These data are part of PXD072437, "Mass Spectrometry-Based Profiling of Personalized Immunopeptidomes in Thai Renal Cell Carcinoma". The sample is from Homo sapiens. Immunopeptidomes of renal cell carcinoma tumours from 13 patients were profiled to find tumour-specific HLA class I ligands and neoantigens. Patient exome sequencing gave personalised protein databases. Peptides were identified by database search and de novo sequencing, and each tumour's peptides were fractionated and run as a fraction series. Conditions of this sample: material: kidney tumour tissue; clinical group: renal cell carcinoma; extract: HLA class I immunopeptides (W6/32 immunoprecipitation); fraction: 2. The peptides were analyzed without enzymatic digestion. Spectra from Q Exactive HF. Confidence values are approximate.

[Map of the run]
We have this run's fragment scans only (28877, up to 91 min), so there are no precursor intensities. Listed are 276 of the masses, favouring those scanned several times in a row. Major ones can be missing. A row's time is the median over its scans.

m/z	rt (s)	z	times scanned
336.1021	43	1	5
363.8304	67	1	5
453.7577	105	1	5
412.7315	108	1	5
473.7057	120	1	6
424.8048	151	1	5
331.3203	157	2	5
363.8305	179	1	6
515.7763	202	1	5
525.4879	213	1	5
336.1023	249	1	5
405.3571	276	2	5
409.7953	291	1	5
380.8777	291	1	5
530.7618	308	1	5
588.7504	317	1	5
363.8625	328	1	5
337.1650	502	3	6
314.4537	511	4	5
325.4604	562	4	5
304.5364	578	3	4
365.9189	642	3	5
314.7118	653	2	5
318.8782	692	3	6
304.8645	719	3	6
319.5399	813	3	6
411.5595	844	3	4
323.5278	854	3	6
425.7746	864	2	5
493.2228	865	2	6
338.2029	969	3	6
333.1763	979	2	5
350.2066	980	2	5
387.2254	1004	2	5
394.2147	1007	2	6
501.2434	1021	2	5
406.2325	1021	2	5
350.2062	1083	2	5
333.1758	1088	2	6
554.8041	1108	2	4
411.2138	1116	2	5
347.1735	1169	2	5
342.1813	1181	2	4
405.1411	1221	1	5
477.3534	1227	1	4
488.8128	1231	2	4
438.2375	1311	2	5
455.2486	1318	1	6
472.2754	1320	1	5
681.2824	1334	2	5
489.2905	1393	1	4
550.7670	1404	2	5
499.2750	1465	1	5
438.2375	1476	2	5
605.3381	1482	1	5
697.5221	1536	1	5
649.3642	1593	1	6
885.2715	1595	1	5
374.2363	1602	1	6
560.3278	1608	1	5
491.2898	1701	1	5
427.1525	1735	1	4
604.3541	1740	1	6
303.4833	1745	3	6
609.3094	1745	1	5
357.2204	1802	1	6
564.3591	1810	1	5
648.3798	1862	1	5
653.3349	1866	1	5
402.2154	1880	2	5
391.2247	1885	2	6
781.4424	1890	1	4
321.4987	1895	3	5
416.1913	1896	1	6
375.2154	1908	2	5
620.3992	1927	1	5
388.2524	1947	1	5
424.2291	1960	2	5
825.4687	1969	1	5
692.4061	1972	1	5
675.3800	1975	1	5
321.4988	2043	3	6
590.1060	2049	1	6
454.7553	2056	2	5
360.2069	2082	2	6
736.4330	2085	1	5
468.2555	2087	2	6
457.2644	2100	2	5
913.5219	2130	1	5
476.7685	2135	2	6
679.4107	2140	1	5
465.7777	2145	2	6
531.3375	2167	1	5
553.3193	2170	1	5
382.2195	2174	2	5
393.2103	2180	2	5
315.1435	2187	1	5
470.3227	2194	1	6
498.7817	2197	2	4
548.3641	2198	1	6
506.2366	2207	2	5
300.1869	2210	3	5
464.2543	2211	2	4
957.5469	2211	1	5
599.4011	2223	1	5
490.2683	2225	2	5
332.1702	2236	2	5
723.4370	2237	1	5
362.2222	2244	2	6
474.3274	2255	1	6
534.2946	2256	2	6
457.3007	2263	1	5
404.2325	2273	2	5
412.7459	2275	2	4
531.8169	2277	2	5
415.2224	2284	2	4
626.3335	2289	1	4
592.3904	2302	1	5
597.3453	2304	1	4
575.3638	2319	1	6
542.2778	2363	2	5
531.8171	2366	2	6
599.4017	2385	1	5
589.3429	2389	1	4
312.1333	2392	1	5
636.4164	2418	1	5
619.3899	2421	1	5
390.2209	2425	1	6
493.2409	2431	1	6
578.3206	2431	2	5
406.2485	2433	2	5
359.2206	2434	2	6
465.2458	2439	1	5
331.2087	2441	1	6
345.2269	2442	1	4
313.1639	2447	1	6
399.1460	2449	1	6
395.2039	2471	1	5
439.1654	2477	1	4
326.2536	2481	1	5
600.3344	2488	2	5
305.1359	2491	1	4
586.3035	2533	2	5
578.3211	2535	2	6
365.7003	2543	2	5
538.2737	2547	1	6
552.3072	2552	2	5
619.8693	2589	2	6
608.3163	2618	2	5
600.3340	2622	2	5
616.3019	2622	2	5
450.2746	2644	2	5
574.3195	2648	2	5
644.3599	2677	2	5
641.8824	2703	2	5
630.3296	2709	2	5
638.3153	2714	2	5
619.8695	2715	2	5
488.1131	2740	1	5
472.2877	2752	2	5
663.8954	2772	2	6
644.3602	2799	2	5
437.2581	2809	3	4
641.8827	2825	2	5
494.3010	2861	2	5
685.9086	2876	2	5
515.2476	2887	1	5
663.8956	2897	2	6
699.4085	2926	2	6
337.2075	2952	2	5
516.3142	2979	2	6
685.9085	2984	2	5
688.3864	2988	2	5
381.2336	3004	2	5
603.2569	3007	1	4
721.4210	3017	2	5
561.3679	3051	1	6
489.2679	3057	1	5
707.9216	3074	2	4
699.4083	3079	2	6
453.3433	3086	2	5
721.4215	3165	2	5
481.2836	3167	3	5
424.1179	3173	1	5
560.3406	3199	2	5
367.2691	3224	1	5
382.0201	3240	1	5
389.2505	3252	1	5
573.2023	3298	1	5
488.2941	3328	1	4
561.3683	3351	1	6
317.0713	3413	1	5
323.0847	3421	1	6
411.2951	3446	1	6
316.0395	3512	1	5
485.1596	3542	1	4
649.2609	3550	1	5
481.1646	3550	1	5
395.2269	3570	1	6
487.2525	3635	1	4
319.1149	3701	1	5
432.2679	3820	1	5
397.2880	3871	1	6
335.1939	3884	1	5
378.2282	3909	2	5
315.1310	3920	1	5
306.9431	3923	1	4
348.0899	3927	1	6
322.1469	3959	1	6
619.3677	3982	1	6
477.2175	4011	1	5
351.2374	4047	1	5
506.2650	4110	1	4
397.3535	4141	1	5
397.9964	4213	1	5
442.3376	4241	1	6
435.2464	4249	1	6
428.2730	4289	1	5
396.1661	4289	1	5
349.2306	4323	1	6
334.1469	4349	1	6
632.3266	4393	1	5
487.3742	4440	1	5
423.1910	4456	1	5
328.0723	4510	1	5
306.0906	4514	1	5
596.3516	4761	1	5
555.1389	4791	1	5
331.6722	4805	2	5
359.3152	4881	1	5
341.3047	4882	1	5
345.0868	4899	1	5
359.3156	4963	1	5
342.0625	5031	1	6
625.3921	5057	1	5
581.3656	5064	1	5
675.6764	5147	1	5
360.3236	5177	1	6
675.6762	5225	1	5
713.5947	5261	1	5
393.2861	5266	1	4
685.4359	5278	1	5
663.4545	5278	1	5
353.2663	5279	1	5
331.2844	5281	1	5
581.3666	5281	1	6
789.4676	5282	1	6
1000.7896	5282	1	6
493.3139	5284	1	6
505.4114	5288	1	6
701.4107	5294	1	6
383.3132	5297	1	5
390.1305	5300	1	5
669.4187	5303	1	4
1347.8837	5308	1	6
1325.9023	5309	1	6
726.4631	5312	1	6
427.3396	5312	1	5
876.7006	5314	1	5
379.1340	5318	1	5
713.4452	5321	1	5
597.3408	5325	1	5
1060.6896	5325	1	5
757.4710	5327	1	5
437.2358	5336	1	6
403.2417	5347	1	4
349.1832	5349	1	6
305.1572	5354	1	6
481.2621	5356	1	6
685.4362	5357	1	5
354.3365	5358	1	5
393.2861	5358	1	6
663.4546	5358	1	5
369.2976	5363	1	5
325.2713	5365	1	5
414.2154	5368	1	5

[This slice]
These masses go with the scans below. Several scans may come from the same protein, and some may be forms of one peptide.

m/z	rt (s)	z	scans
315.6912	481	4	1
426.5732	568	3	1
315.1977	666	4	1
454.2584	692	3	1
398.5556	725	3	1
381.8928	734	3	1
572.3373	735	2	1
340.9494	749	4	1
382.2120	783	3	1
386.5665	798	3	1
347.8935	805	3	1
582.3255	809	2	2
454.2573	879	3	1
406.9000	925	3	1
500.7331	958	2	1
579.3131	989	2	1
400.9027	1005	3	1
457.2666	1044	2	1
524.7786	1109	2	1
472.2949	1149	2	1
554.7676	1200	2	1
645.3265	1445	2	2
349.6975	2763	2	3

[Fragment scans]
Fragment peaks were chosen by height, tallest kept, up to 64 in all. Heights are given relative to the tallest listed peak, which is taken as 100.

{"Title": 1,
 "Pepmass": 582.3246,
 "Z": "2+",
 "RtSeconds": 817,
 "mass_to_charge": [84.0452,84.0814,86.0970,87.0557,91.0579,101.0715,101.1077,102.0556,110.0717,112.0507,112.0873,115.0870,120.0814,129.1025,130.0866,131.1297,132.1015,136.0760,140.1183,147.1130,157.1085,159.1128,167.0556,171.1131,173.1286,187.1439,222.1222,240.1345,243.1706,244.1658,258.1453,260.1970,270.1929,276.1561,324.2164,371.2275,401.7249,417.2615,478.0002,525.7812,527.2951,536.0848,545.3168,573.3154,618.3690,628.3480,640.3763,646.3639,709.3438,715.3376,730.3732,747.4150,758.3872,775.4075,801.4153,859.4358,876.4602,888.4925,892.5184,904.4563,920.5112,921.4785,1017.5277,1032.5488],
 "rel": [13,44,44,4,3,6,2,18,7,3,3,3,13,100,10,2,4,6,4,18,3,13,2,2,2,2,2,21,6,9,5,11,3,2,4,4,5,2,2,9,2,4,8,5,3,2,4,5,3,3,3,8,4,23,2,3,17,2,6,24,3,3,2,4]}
First choice: RLFQTEEKI
Probability: 99%
Protein: Zinc finger CCCH-type with G patch domain-containing protein (ZGPAT, Q8N5A5)
What each peak is: 84.0452 Imm-E-18, 84.0814 Imm-K-17, 86.0970 Imm-L/I, 101.0715 Imm-Q, 101.1077 Imm-K, 102.0556 Imm-E, 112.0873 Imm-R-17, 120.0814 Imm-F, 132.1015 y1, 243.1706 y2-17, 260.1970 y2, 270.1929 b2, 371.2275 y3-18, 417.2615 b3, 545.3168 b4, 573.3154 precursor-18^2, 618.3690 a5, 628.3480 b5-18, 646.3639 b5, 730.3732 y6-17, 747.4150 a6, 758.3872 b6-17, 775.4075 b6, 876.4602 y7-18, 904.4563 b7, 1032.5488 b8

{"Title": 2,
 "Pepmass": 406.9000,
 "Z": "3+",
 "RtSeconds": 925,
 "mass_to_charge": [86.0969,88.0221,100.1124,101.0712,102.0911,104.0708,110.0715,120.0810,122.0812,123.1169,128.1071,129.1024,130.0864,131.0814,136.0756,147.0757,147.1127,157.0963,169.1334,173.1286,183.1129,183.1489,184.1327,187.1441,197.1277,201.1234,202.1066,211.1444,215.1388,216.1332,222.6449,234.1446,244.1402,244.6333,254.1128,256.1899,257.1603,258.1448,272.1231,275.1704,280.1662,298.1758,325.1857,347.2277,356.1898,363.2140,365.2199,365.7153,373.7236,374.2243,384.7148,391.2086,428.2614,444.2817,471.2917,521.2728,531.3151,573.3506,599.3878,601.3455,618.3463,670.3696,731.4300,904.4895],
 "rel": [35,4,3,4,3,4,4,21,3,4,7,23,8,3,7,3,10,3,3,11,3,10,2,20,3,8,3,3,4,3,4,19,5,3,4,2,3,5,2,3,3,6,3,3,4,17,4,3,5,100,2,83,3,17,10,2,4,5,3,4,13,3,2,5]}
First choice: RSFPLSSPISK
Probability: 99%
Protein: Midasin (MDN1, Q9NU22)
What each peak is: 86.0969 Imm-L/I, 120.0810 Imm-F, 129.1024 y1-18, 130.0864 y1-17, 147.1127 y1, 173.1286 LS-28 internal, 183.1129 LS-18 internal, 183.1489 PL-28 internal, 201.1234 LS internal, 211.1444 PL internal, 216.1332 y2-18, 222.6449 y4^2, 234.1446 y2, 244.1402 b2, 244.6333 b4^2, 254.1128 SSP-18 internal, 272.1231 SSP internal, 280.1662 PLS-18 internal, 298.1758 PLS internal, 347.2277 y3, 363.2140 a3, 391.2086 b3, 444.2817 y4, 531.3151 y5, 573.3506 a5, 601.3455 b5, 618.3463 y6, 670.3696 b6-18, 731.4300 y7

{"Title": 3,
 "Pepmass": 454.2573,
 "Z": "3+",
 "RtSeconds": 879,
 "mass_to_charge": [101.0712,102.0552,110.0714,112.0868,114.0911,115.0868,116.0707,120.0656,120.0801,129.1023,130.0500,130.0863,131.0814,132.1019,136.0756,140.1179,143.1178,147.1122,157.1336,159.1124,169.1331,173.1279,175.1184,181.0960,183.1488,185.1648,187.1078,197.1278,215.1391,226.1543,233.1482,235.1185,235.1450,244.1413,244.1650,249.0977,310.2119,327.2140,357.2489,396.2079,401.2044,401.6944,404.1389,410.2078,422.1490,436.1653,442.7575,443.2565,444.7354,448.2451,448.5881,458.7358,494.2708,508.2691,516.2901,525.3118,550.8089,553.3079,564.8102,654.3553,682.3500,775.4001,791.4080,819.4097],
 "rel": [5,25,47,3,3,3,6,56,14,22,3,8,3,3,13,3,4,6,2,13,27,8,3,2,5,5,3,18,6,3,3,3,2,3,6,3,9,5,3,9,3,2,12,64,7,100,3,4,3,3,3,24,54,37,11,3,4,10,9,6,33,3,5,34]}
First choice: RVAPEEHPVLLT
Probability: 99%
Protein: Actin, cytoplasmic 2 (ACTG1, P63261) (or a close relative)
What each peak is: 102.0552 y1-18, 110.0714 Imm-H, 112.0868 Imm-R-17, 120.0656 y1, 120.0801 b2-17^2, 169.1331 PV-28 internal, 197.1278 PV internal, 215.1391 y2-18, 233.1482 y2, 235.1185 HP internal, 310.2119 PVL internal, 327.2140 b3, 401.2044 b7-18^2, 401.6944 b7-17^2, 410.2078 b7^2, 458.7358 b8^2, 508.2691 b9^2, 525.3118 a5, 553.3079 b5, 564.8102 b10^2, 654.3553 a6, 682.3500 b6, 819.4097 b7

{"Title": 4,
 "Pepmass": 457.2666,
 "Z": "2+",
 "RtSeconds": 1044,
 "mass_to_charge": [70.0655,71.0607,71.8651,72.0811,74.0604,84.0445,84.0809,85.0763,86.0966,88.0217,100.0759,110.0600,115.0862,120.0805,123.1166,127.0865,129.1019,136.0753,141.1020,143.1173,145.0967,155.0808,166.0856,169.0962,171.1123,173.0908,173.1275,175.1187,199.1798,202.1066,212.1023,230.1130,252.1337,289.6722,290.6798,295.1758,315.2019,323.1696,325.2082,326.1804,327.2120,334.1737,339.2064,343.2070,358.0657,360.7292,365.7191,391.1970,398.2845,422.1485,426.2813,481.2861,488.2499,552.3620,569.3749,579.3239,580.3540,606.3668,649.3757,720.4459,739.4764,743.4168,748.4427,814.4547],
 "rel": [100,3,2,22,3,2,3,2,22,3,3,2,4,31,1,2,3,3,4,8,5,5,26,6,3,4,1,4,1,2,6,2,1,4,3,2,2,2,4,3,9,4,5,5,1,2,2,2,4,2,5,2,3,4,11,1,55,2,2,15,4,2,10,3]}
First choice: VARVPGPAF
Probability: 99%
Protein: Plexin-D1 (PLXND1, Q9Y4D7)
What each peak is: 70.0655 Imm-P, 72.0811 Imm-V, 120.0805 Imm-F, 127.0865 PG-28 internal, 141.1020 PA-28 internal, 143.1173 a2, 155.0808 PG internal, 166.0856 y1, 169.0962 PA internal, 171.1123 b2, 252.1337 PGP internal, 290.6798 b6^2, 323.1696 PGPA internal, 327.2120 b3, 334.1737 y3, 339.2064 b7^2, 365.7191 b8-18^2, 391.1970 y4, 398.2845 a4, 426.2813 b4, 488.2499 y5, 552.3620 a6, 580.3540 b6, 720.4459 a8, 743.4168 y7, 748.4427 b8, 814.4547 y8

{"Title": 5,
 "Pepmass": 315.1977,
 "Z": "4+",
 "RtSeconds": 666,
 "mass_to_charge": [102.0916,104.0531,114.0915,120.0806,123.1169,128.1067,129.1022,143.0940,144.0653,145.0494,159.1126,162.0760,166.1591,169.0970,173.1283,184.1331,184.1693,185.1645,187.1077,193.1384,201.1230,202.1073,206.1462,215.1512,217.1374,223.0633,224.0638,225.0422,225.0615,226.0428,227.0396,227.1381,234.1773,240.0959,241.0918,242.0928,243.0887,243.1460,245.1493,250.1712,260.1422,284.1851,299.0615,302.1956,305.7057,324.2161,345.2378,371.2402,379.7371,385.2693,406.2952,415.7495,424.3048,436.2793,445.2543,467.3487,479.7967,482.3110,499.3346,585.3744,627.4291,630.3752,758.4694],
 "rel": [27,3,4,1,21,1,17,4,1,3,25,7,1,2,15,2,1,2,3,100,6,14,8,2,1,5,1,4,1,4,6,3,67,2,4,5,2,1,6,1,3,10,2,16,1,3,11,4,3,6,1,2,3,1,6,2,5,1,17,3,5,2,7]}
First choice: SVISIMKPVRK
Probability: 90%
Protein: E3 ubiquitin-protein ligase UBR4 (UBR4, Q5T4S7)
What each peak is: 104.0531 Imm-M, 129.1022 y1-18, 159.1126 a2, 169.0970 b2-18, 187.1077 b2, 250.1712 y4^2, 305.7057 y5-17^2, 379.7371 y6^2, 436.2793 y7^2, 479.7967 y8^2, 482.3110 y4-17, 499.3346 y4, 627.4291 y5, 758.4694 y6

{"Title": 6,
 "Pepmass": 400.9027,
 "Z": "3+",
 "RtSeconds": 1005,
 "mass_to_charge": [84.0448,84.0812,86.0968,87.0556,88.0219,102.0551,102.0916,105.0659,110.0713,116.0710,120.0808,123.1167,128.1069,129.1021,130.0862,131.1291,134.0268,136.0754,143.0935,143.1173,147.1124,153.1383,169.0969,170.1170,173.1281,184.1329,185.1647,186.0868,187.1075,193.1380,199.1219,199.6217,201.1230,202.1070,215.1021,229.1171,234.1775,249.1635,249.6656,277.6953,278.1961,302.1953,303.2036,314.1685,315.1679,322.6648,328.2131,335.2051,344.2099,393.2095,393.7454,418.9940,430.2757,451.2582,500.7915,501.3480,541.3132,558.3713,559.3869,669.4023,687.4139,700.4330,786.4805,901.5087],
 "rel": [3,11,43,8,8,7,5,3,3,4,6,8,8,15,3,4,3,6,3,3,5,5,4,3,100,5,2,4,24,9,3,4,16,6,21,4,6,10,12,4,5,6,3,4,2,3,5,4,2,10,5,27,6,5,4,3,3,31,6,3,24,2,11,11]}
First choice: SIVDVEGVVRK
Probability: 99%
Protein: Aspartate--tRNA ligase, cytoplasmic (DARS1, P14868)
What each peak is: 84.0448 Imm-E-18, 84.0812 Imm-K-17, 86.0968 Imm-L/I, 102.0551 Imm-E, 129.1021 y1-18, 130.0862 y1-17, 147.1124 y1, 173.1281 a2, 187.1075 VD-28 internal, 201.1230 b2, 215.1021 VD internal, 229.1171 VE internal, 314.1685 VDV internal, 335.2051 y6-18^2, 344.2099 y6^2, 393.7454 y7^2, 451.2582 y8^2, 500.7915 y9^2, 501.3480 y4, 558.3713 y5, 669.4023 y6-18, 687.4139 y6, 786.4805 y7, 901.5087 y8

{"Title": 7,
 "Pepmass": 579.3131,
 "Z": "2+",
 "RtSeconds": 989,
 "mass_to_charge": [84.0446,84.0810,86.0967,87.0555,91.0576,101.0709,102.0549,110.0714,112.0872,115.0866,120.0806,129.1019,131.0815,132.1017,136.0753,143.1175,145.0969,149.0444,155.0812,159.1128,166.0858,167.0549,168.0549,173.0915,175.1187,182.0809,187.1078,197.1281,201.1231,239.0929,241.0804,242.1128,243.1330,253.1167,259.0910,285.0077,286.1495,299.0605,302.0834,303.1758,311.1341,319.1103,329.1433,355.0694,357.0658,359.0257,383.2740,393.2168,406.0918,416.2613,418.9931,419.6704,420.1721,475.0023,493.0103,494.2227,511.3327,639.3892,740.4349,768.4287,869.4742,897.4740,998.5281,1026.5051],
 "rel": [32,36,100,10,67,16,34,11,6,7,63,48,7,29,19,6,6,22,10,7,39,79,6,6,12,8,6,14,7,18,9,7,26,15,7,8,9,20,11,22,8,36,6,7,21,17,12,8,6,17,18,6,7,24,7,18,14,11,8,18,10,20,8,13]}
First choice: RLLQQEEEI
Probability: 98%
Protein: Arginine--tRNA ligase, cytoplasmic (RARS1, P54136)
What each peak is: 84.0446 Imm-E-18, 86.0967 Imm-L/I, 101.0709 Imm-Q, 102.0549 Imm-E, 112.0872 Imm-R-17, 132.1017 y1, 243.1330 y2-18, 383.2740 b3, 511.3327 b4, 639.3892 b5, 740.4349 a6, 768.4287 b6, 869.4742 a7, 897.4740 b7, 1026.5051 b8

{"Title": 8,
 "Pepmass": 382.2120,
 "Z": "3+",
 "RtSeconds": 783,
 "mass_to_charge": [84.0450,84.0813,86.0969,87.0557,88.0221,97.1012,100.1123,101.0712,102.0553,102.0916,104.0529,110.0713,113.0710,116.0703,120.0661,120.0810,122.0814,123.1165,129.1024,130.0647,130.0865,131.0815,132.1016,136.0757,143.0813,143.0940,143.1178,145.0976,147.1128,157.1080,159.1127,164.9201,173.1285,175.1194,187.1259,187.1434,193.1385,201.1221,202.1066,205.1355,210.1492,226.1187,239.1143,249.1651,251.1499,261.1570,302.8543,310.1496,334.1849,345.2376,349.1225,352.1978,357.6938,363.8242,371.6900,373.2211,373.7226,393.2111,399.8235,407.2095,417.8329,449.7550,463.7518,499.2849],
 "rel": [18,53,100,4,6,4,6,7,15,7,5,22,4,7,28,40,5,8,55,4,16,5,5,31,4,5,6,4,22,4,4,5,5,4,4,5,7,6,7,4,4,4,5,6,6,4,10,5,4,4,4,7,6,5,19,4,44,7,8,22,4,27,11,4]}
First choice: RRWNEALVT
Probability: 98%
Protein: Adenylate cyclase type 3 (ADCY3, O60266)
What each peak is: 84.0450 Imm-E-18, 86.0969 Imm-L/I, 87.0557 Imm-N, 102.0553 y1-18, 120.0661 y1, 157.1080 b2^2, 201.1221 y2-18, 371.6900 b5^2, 407.2095 b6^2, 463.7518 b7^2, 499.2849 b3

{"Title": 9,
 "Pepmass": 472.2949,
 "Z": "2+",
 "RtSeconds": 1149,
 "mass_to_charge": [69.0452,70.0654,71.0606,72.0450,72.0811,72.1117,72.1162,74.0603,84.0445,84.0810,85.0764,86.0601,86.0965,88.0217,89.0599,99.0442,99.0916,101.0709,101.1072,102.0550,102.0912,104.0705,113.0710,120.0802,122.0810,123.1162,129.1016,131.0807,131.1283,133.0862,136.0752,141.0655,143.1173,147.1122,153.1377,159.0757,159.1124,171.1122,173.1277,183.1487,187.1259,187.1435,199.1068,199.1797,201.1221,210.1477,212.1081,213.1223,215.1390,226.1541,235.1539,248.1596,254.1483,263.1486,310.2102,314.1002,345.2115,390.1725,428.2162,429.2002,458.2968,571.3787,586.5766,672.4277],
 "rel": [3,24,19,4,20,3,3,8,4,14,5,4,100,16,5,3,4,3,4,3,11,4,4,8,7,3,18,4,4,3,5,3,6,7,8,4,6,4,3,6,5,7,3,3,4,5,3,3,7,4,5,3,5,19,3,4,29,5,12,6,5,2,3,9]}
First choice: GTITILPTK
Probability: 99%
Protein: Serine/threonine-protein kinase SMG1 (SMG1, Q96Q15)
What each peak is: 70.0654 Imm-P, 74.0603 Imm-T, 84.0810 Imm-K-17, 86.0965 Imm-L/I, 101.1072 Imm-K, 129.1016 y1-18, 131.0807 a2, 141.0655 b2-18, 147.1122 y1, 159.0757 b2, 248.1596 y2, 254.1483 b3-18, 345.2115 y3, 458.2968 y4, 571.3787 y5, 672.4277 y6

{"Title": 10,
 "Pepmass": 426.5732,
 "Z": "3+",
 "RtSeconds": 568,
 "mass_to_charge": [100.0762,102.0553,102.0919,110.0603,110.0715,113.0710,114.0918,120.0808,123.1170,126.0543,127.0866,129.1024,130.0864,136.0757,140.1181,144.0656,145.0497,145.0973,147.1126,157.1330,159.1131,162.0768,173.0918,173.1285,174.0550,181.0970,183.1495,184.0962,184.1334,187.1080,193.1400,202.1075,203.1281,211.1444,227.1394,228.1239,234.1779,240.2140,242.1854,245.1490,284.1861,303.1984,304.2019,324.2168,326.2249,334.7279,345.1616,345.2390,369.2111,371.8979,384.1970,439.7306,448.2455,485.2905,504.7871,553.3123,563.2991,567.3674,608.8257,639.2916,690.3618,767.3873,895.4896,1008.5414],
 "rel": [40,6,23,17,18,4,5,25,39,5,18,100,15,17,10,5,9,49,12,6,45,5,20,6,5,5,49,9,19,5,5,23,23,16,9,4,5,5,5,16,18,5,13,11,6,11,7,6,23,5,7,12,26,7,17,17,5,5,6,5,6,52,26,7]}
First choice: ATPLKGFMREK
Probability: 99%
Protein: Bifunctional 3'-phosphoadenosine 5'-phosphosulfate synthase 2 (PAPSS2, O95340)
What each peak is: 102.0553 Imm-E, 120.0808 Imm-F, 129.1024 y1-18, 130.0864 y1-17, 145.0973 a2, 147.1126 y1, 173.0918 b2, 369.2111 y9^3, 384.1970 y6^2, 439.7306 y7-17^2, 448.2455 y7^2, 504.7871 y8^2, 553.3123 y9^2, 563.2991 y4, 767.3873 y6, 895.4896 y7

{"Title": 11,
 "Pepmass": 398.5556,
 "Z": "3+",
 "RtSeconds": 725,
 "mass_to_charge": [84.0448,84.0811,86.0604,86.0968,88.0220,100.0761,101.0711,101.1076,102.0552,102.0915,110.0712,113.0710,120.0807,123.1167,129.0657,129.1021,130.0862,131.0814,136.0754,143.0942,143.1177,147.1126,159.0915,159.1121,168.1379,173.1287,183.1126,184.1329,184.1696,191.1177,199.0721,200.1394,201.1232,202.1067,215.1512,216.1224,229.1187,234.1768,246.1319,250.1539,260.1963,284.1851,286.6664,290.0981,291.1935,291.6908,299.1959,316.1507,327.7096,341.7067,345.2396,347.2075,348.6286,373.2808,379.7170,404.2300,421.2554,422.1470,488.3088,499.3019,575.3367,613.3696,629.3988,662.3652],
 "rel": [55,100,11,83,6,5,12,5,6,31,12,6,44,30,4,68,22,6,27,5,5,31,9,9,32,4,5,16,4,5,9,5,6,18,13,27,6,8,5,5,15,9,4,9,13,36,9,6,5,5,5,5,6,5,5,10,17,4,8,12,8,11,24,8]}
First choice: KAFGQSSDLLK
Probability: 99%
Protein: Zinc finger and SCAN domain-containing protein 21 (ZSCAN21, Q9Y5A6)
What each peak is: 84.0448 Imm-Q-17, 84.0811 Imm-K-17, 86.0968 Imm-L/I, 101.0711 Imm-Q, 101.1076 a1, 120.0807 Imm-F, 129.1021 y1-18, 130.0862 y1-17, 147.1126 y1, 183.1126 b2-17, 200.1394 b2, 260.1963 y2, 290.0981 SSD internal, 316.1507 SDL internal, 347.2075 b3, 373.2808 y3, 404.2300 b4, 488.3088 y4, 575.3367 y5, 662.3652 y6

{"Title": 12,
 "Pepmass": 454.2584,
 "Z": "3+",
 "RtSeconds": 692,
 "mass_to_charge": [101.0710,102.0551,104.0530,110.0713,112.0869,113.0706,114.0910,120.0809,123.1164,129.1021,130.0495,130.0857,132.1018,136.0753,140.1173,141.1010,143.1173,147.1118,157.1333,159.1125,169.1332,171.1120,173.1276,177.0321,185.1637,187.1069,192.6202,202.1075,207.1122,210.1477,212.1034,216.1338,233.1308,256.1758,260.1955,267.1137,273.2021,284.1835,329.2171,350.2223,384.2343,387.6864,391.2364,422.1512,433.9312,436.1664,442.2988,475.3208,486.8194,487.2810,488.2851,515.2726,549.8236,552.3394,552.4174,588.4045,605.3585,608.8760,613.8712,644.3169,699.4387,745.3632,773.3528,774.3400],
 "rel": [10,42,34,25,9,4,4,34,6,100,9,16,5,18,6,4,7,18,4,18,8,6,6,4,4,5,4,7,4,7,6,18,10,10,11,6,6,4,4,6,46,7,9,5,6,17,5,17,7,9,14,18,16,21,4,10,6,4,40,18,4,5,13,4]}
First choice: RVQMEELSKLK
Probability: 99%
Protein: Plectin (PLEC, Q15149)
What each peak is: 101.0710 Imm-Q, 102.0551 Imm-E, 104.0530 Imm-M, 112.0869 Imm-R-17, 129.1021 y1-18, 130.0857 y1-17, 147.1118 y1, 192.6202 b3^2, 256.1758 b2, 260.1955 y2, 329.2171 LSK internal, 350.2223 y6-18^2, 384.2343 b3, 442.2988 LSKL internal, 475.3208 y4, 487.2810 a4, 515.2726 b4, 588.4045 y5, 644.3169 b5, 699.4387 y6-18, 745.3632 a6, 773.3528 b6

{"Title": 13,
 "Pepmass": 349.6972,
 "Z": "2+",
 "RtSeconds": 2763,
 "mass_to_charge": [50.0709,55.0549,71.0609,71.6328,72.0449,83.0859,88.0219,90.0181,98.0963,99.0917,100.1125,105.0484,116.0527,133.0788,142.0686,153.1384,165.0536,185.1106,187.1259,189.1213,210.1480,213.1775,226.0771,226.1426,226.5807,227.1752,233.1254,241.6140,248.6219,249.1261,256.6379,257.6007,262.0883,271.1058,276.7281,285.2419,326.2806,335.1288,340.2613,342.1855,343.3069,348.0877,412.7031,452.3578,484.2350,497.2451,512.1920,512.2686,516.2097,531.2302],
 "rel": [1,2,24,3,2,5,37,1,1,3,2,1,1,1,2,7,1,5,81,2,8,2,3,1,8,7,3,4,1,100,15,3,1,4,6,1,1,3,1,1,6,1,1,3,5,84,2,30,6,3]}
First choice: none found

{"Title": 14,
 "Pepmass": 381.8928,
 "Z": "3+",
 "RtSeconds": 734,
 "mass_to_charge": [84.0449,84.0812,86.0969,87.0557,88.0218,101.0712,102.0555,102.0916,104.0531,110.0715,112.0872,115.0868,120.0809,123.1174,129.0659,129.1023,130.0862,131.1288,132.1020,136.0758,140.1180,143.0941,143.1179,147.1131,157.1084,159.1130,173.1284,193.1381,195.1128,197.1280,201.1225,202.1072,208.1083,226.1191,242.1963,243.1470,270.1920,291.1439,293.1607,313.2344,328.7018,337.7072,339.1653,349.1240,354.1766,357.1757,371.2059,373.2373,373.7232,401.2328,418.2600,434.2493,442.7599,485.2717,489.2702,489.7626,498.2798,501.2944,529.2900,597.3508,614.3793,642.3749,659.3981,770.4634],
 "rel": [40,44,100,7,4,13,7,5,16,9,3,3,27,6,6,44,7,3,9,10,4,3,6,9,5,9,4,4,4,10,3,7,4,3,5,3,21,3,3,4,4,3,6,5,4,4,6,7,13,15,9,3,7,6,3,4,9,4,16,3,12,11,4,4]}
First choice: RLMQIKNQI
Probability: 99%
Protein: ATPase GET3 (GET3, O43681)
What each peak is: 84.0449 Imm-Q-17, 84.0812 Imm-K-17, 86.0969 Imm-L/I, 87.0557 Imm-N, 101.0712 Imm-Q, 104.0531 Imm-M, 112.0872 Imm-R-17, 132.1020 y1, 201.1225 b3^2, 242.1963 a2, 270.1920 b2, 357.1757 y3-17, 371.2059 KNQ internal, 373.2373 a3, 401.2328 b3, 434.2493 b7-17^2, 442.7599 b7^2, 485.2717 y4-17, 498.2798 b8-17^2, 501.2944 a4, 529.2900 b4, 614.3793 a5, 642.3749 b5, 770.4634 b6

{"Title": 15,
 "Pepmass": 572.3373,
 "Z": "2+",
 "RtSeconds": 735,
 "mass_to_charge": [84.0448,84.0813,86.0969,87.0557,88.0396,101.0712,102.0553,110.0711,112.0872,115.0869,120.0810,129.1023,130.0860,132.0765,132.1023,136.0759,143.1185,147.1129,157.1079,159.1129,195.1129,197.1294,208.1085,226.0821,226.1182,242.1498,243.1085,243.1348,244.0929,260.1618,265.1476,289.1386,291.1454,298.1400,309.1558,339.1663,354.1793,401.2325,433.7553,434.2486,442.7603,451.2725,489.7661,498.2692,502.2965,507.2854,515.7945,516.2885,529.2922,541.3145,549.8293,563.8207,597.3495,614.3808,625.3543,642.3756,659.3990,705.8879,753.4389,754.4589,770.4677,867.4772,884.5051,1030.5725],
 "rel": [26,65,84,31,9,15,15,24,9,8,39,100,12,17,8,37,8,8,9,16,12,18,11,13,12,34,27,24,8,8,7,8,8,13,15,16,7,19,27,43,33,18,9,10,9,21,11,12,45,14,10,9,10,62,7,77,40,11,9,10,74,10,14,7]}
The same neutral mass as scan 14, in a different charge state and at about the same time. The peaks in common include scan 14's b3, b4, b5, b6, b7^2 and y1.
First choice: RLMQIKNQI
Probability: 98%
Protein: ATPase GET3 (GET3, O43681)
What each peak is: 84.0448 Imm-Q-17, 84.0813 Imm-K-17, 86.0969 Imm-L/I, 87.0557 Imm-N, 101.0712 Imm-Q, 112.0872 Imm-R-17, 132.1023 y1, 242.1498 y2-18, 243.1348 y2-17, 260.1618 y2, 265.1476 b4^2, 401.2325 b3, 433.7553 b7-18^2, 434.2486 b7-17^2, 442.7603 b7^2, 498.2692 b8-17^2, 502.2965 y4, 529.2922 b4, 563.8207 precursor-17^2, 614.3808 a5, 625.3543 b5-17, 642.3756 b5, 753.4389 b6-17, 770.4677 b6, 867.4772 b7-17, 884.5051 b7

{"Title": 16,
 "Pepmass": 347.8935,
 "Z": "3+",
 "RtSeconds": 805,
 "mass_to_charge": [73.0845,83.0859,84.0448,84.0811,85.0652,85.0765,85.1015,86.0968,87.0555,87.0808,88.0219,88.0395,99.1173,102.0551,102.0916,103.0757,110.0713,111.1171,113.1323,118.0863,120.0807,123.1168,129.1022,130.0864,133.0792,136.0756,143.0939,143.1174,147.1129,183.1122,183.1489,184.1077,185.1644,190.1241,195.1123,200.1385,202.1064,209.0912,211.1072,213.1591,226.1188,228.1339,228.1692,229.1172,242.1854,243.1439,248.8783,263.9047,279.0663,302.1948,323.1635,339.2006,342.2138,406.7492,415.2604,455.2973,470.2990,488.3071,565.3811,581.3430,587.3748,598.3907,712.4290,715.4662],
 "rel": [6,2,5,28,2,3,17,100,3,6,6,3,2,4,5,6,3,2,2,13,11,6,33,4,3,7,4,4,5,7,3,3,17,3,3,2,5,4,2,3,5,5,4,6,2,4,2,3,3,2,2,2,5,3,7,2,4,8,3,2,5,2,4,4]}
First choice: VINKVKLEV
Probability: 99%
Protein: Microtubule-actin cross-linking factor 1, isoforms 1/2/3/4/5 (MACF1, Q9UPN3)
What each peak is: 84.0448 Imm-E-18, 84.0811 Imm-K-17, 86.0968 Imm-L/I, 87.0555 Imm-N, 102.0551 Imm-E, 118.0863 y1, 185.1644 a2, 200.1385 IN-28 internal, 213.1591 b2, 228.1339 IN internal, 228.1692 KV internal, 229.1172 y2-18, 242.1854 KL internal, 243.1439 NK internal, 342.2138 precursor-17^3, 406.7492 y7-17^2, 415.2604 y7^2, 455.2973 b4, 470.2990 y4-18, 488.3071 y4, 587.3748 y5, 715.4662 y6

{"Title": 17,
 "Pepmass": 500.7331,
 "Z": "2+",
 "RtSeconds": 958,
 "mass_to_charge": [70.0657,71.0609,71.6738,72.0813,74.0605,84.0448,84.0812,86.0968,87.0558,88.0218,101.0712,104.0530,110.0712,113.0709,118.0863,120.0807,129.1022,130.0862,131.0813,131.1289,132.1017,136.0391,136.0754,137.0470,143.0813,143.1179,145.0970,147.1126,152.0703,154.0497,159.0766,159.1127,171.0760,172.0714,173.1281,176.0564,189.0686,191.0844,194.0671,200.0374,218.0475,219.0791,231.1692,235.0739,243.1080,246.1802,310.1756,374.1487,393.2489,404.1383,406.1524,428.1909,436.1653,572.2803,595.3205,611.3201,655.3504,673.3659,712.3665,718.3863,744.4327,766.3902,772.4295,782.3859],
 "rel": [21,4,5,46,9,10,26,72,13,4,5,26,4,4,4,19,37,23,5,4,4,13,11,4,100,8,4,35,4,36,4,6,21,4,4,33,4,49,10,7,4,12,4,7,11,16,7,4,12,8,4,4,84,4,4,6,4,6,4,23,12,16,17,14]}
First choice: SMGNAM(ox)FVK
Probability: 70%
Alternative assignments: SM(ox)GNAMFVK (30%)
Too few site-determining ions to place the modification firmly.
Protein: Alpha-1-antichymotrypsin (SERPINA3, P01011)
What each peak is under the best match: 72.0813 Imm-V, 84.0812 Imm-K-17, 87.0558 Imm-N, 104.0530 Imm-M, 120.0807 Imm-F, 129.1022 y1-18, 130.0862 y1-17, 147.1126 y1, 191.0844 a2, 219.0791 b2, 243.1080 GNA internal, 246.1802 y2, 374.1487 MGNA internal, 393.2489 y3, 611.3201 y5, 718.3863 y7-64, 782.3859 y7

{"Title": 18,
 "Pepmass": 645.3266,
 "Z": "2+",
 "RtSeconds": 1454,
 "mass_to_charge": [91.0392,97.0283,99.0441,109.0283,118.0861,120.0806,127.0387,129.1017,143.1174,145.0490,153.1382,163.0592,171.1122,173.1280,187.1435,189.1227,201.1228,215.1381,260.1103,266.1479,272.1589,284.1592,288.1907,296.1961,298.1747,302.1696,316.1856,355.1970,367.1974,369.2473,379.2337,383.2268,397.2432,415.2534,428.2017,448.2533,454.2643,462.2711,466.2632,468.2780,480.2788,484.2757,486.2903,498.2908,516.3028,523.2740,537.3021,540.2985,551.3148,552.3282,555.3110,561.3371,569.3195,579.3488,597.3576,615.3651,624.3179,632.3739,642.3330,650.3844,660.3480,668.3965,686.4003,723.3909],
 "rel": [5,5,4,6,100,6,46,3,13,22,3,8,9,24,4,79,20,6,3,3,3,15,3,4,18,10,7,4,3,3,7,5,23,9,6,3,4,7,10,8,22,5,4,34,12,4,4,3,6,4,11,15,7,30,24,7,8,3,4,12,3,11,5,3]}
First choice: unidentified

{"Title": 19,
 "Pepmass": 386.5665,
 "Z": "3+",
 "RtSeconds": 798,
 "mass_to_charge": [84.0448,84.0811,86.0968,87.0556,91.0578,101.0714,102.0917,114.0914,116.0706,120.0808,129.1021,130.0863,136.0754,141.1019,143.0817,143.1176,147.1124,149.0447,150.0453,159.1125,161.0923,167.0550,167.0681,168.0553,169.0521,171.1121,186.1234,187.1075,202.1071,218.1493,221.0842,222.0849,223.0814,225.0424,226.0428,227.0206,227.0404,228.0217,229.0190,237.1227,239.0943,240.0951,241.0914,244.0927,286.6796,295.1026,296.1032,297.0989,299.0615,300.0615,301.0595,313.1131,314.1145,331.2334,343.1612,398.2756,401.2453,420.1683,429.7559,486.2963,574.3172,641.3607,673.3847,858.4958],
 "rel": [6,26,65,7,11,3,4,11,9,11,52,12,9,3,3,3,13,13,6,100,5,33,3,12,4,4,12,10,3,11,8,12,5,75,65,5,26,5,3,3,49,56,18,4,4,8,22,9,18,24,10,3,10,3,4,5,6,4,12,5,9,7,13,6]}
First choice: SVLGKVNEIAK
Probability: 99%
Protein: Dynactin subunit 2 (DCTN2, Q13561)
What each peak is: 84.0448 Imm-E-18, 84.0811 Imm-K-17, 86.0968 Imm-L/I, 87.0556 Imm-N, 129.1021 y1-18, 130.0863 y1-17, 147.1124 y1, 159.1125 a2, 187.1075 b2, 218.1493 y2, 331.2334 y3, 343.1612 VNE internal, 398.2756 VLGK internal, 401.2453 y7^2, 429.7559 y8^2, 486.2963 y9^2, 574.3172 y5, 673.3847 y6, 858.4958 y8

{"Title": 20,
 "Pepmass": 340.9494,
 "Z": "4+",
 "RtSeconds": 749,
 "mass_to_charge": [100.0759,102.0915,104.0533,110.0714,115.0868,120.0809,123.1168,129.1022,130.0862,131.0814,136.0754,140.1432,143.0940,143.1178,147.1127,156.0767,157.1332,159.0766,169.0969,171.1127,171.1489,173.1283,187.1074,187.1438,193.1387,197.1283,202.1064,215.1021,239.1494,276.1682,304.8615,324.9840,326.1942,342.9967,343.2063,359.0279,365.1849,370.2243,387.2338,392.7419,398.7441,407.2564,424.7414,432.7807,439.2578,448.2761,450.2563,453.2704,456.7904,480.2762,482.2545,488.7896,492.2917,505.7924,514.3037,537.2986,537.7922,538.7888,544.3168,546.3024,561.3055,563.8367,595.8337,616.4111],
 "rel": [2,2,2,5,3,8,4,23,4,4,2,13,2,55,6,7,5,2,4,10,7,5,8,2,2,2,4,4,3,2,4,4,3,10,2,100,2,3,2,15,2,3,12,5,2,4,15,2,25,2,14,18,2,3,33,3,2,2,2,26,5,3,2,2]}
First choice: AVVDVRIGM(ox)TRK
Probability: 90%
Protein: Nucleolin (NCL, P19338)
What each peak is: 104.0533 Imm-M, 129.1022 y1-18, 130.0862 y1-17, 143.1178 a2, 147.1127 y1, 171.1127 b2, 326.1942 y8^3, 387.2338 y3-17, 407.2564 y7-64^2, 439.2578 y7^2, 456.7904 y8-64^2, 480.2762 y8-17^2, 488.7896 y8^2, 514.3037 y9-64^2, 537.2986 y9-18^2, 537.7922 y9-17^2, 544.3168 y5-64, 546.3024 y9^2, 563.8367 y10-64^2, 595.8337 y10^2

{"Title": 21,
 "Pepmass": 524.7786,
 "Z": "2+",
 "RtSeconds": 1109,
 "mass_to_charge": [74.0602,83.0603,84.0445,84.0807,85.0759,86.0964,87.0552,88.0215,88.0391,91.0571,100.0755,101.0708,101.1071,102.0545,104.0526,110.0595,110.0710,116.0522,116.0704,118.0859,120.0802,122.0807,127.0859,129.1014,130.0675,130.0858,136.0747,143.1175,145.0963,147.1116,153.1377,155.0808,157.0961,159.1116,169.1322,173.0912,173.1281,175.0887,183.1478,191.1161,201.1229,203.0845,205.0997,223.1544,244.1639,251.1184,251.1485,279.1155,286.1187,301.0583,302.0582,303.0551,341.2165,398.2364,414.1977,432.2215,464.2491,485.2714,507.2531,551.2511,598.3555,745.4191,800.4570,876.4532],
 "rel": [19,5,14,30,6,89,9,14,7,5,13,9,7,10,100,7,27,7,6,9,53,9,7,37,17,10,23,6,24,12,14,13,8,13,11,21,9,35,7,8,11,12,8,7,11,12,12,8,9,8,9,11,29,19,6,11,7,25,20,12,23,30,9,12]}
First choice: ATMFISGPPK
Probability: 99%
Protein: GREB1-like protein (GREB1L, Q9C091)
What each peak is: 74.0602 Imm-T, 84.0807 Imm-K-17, 86.0964 Imm-L/I, 101.1071 Imm-K, 104.0526 Imm-M, 120.0802 Imm-F, 129.1014 y1-18, 130.0858 y1-17, 145.0963 a2, 147.1116 y1, 155.0808 b2-18, 173.0912 b2, 173.1281 IS-28 internal, 201.1229 IS internal, 244.1639 y2, 251.1184 MF-28 internal, 279.1155 MF internal, 286.1187 b3-18, 341.2165 y3, 398.2364 y4, 485.2714 y5, 598.3555 y6, 745.4191 y7, 876.4532 y8

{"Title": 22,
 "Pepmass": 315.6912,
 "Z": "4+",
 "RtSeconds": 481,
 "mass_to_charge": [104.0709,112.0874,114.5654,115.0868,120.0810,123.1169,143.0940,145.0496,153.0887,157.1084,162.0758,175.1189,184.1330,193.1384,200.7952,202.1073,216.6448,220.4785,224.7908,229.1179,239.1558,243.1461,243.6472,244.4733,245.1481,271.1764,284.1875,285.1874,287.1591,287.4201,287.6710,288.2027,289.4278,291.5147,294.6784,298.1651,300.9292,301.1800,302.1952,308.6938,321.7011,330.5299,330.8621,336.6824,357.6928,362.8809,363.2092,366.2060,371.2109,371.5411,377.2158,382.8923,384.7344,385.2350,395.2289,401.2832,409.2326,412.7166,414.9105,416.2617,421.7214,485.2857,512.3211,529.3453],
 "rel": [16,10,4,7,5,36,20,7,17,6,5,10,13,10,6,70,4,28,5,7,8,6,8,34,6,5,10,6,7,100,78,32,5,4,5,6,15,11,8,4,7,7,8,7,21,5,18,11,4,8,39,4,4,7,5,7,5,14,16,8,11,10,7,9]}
First choice: RRFRDQIRL
Probability: 95%
Protein: Basement membrane-specific heparan sulfate proteoglycan core protein (HSPG2, P98160)
What each peak is: 112.0874 Imm-R-17, 120.0810 Imm-F, 157.1084 b2^2, 244.4733 b5^3, 271.1764 y2-17, 287.1591 b6^3, 288.2027 y2, 308.6938 b4^2, 357.6928 b5-17^2, 366.2060 b5^2, 401.2832 y3, 421.7214 b6-17^2, 512.3211 y4-17, 529.3453 y4

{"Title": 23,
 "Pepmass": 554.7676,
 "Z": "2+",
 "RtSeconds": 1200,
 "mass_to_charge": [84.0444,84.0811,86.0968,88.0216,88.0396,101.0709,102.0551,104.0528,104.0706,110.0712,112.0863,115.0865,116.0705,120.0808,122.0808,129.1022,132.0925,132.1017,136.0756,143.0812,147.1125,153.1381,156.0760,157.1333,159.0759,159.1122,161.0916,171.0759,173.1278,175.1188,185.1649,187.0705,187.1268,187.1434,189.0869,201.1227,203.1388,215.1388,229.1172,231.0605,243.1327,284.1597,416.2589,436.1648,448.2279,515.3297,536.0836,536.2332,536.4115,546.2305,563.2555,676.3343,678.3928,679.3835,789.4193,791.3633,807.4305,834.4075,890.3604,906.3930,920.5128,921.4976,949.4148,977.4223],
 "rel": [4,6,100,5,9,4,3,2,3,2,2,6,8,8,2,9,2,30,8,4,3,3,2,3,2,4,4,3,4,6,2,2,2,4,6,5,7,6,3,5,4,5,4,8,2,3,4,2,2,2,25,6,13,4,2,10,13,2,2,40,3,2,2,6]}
First choice: RQYDIDDAI
Probability: 99%
Protein: Plectin (PLEC, Q15149)
What each peak is: 84.0444 Imm-Q-17, 86.0968 Imm-L/I, 88.0396 Imm-D, 101.0709 Imm-Q, 112.0863 Imm-R-17, 132.1017 y1, 136.0756 Imm-Y, 159.0759 DA-28 internal, 187.0705 DA internal, 201.1227 DI-28 internal, 203.1388 y2, 229.1172 DI internal, 231.0605 DD internal, 448.2279 b3, 546.2305 b4-17, 563.2555 b4, 676.3343 b5, 791.3633 b6, 906.3930 b7, 977.4223 b8

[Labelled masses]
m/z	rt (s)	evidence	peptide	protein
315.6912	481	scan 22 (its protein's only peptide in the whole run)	RRFRDQIRL	HSPG2 (rests on one peptide)
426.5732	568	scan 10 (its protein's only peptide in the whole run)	ATPLKGFMREK	PAPSS2 (rests on one peptide)
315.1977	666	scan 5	SVISIMKPVRK	UBR4
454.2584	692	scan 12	RVQMEELSKLK	PLEC
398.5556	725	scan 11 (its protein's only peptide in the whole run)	KAFGQSSDLLK	ZSCAN21 (rests on one peptide)
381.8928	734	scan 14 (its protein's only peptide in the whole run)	RLMQIKNQI	GET3 (rests on one peptide)
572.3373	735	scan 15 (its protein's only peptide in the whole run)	RLMQIKNQI	GET3 (rests on one peptide)
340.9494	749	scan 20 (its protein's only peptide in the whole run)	AVVDVRIGM(ox)TRK	NCL (rests on one peptide)
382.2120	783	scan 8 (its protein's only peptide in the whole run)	RRWNEALVT	ADCY3 (rests on one peptide)
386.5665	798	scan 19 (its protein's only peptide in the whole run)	SVLGKVNEIAK	DCTN2 (rests on one peptide)
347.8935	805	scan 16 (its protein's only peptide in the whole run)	VINKVKLEV	MACF1 (rests on one peptide)
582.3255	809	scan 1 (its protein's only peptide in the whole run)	RLFQTEEKI	ZGPAT (rests on one peptide)
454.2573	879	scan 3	RVAPEEHPVLLT	ACTG1 (or a close relative)
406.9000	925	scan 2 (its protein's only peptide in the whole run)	RSFPLSSPISK	MDN1 (rests on one peptide)
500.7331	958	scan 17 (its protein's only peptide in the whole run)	SMGNAM(ox)FVK (site uncertain)	SERPINA3 (rests on one peptide)
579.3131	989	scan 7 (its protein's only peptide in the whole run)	RLLQQEEEI	RARS1 (rests on one peptide)
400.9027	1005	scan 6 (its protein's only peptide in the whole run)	SIVDVEGVVRK	DARS1 (rests on one peptide)
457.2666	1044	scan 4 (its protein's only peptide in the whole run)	VARVPGPAF	PLXND1 (rests on one peptide)
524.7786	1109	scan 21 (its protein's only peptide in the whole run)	ATMFISGPPK	GREB1L (rests on one peptide)
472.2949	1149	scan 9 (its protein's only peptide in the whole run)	GTITILPTK	SMG1 (rests on one peptide)
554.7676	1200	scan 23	RQYDIDDAI	PLEC
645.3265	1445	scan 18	unknown	-
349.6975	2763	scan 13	unknown	-

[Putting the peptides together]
- Scans 12 and 23: 2 peptides of Plectin (PLEC, Q15149). These scans cover residues 2371-2381 and 4338-4346 of its 4684 residues.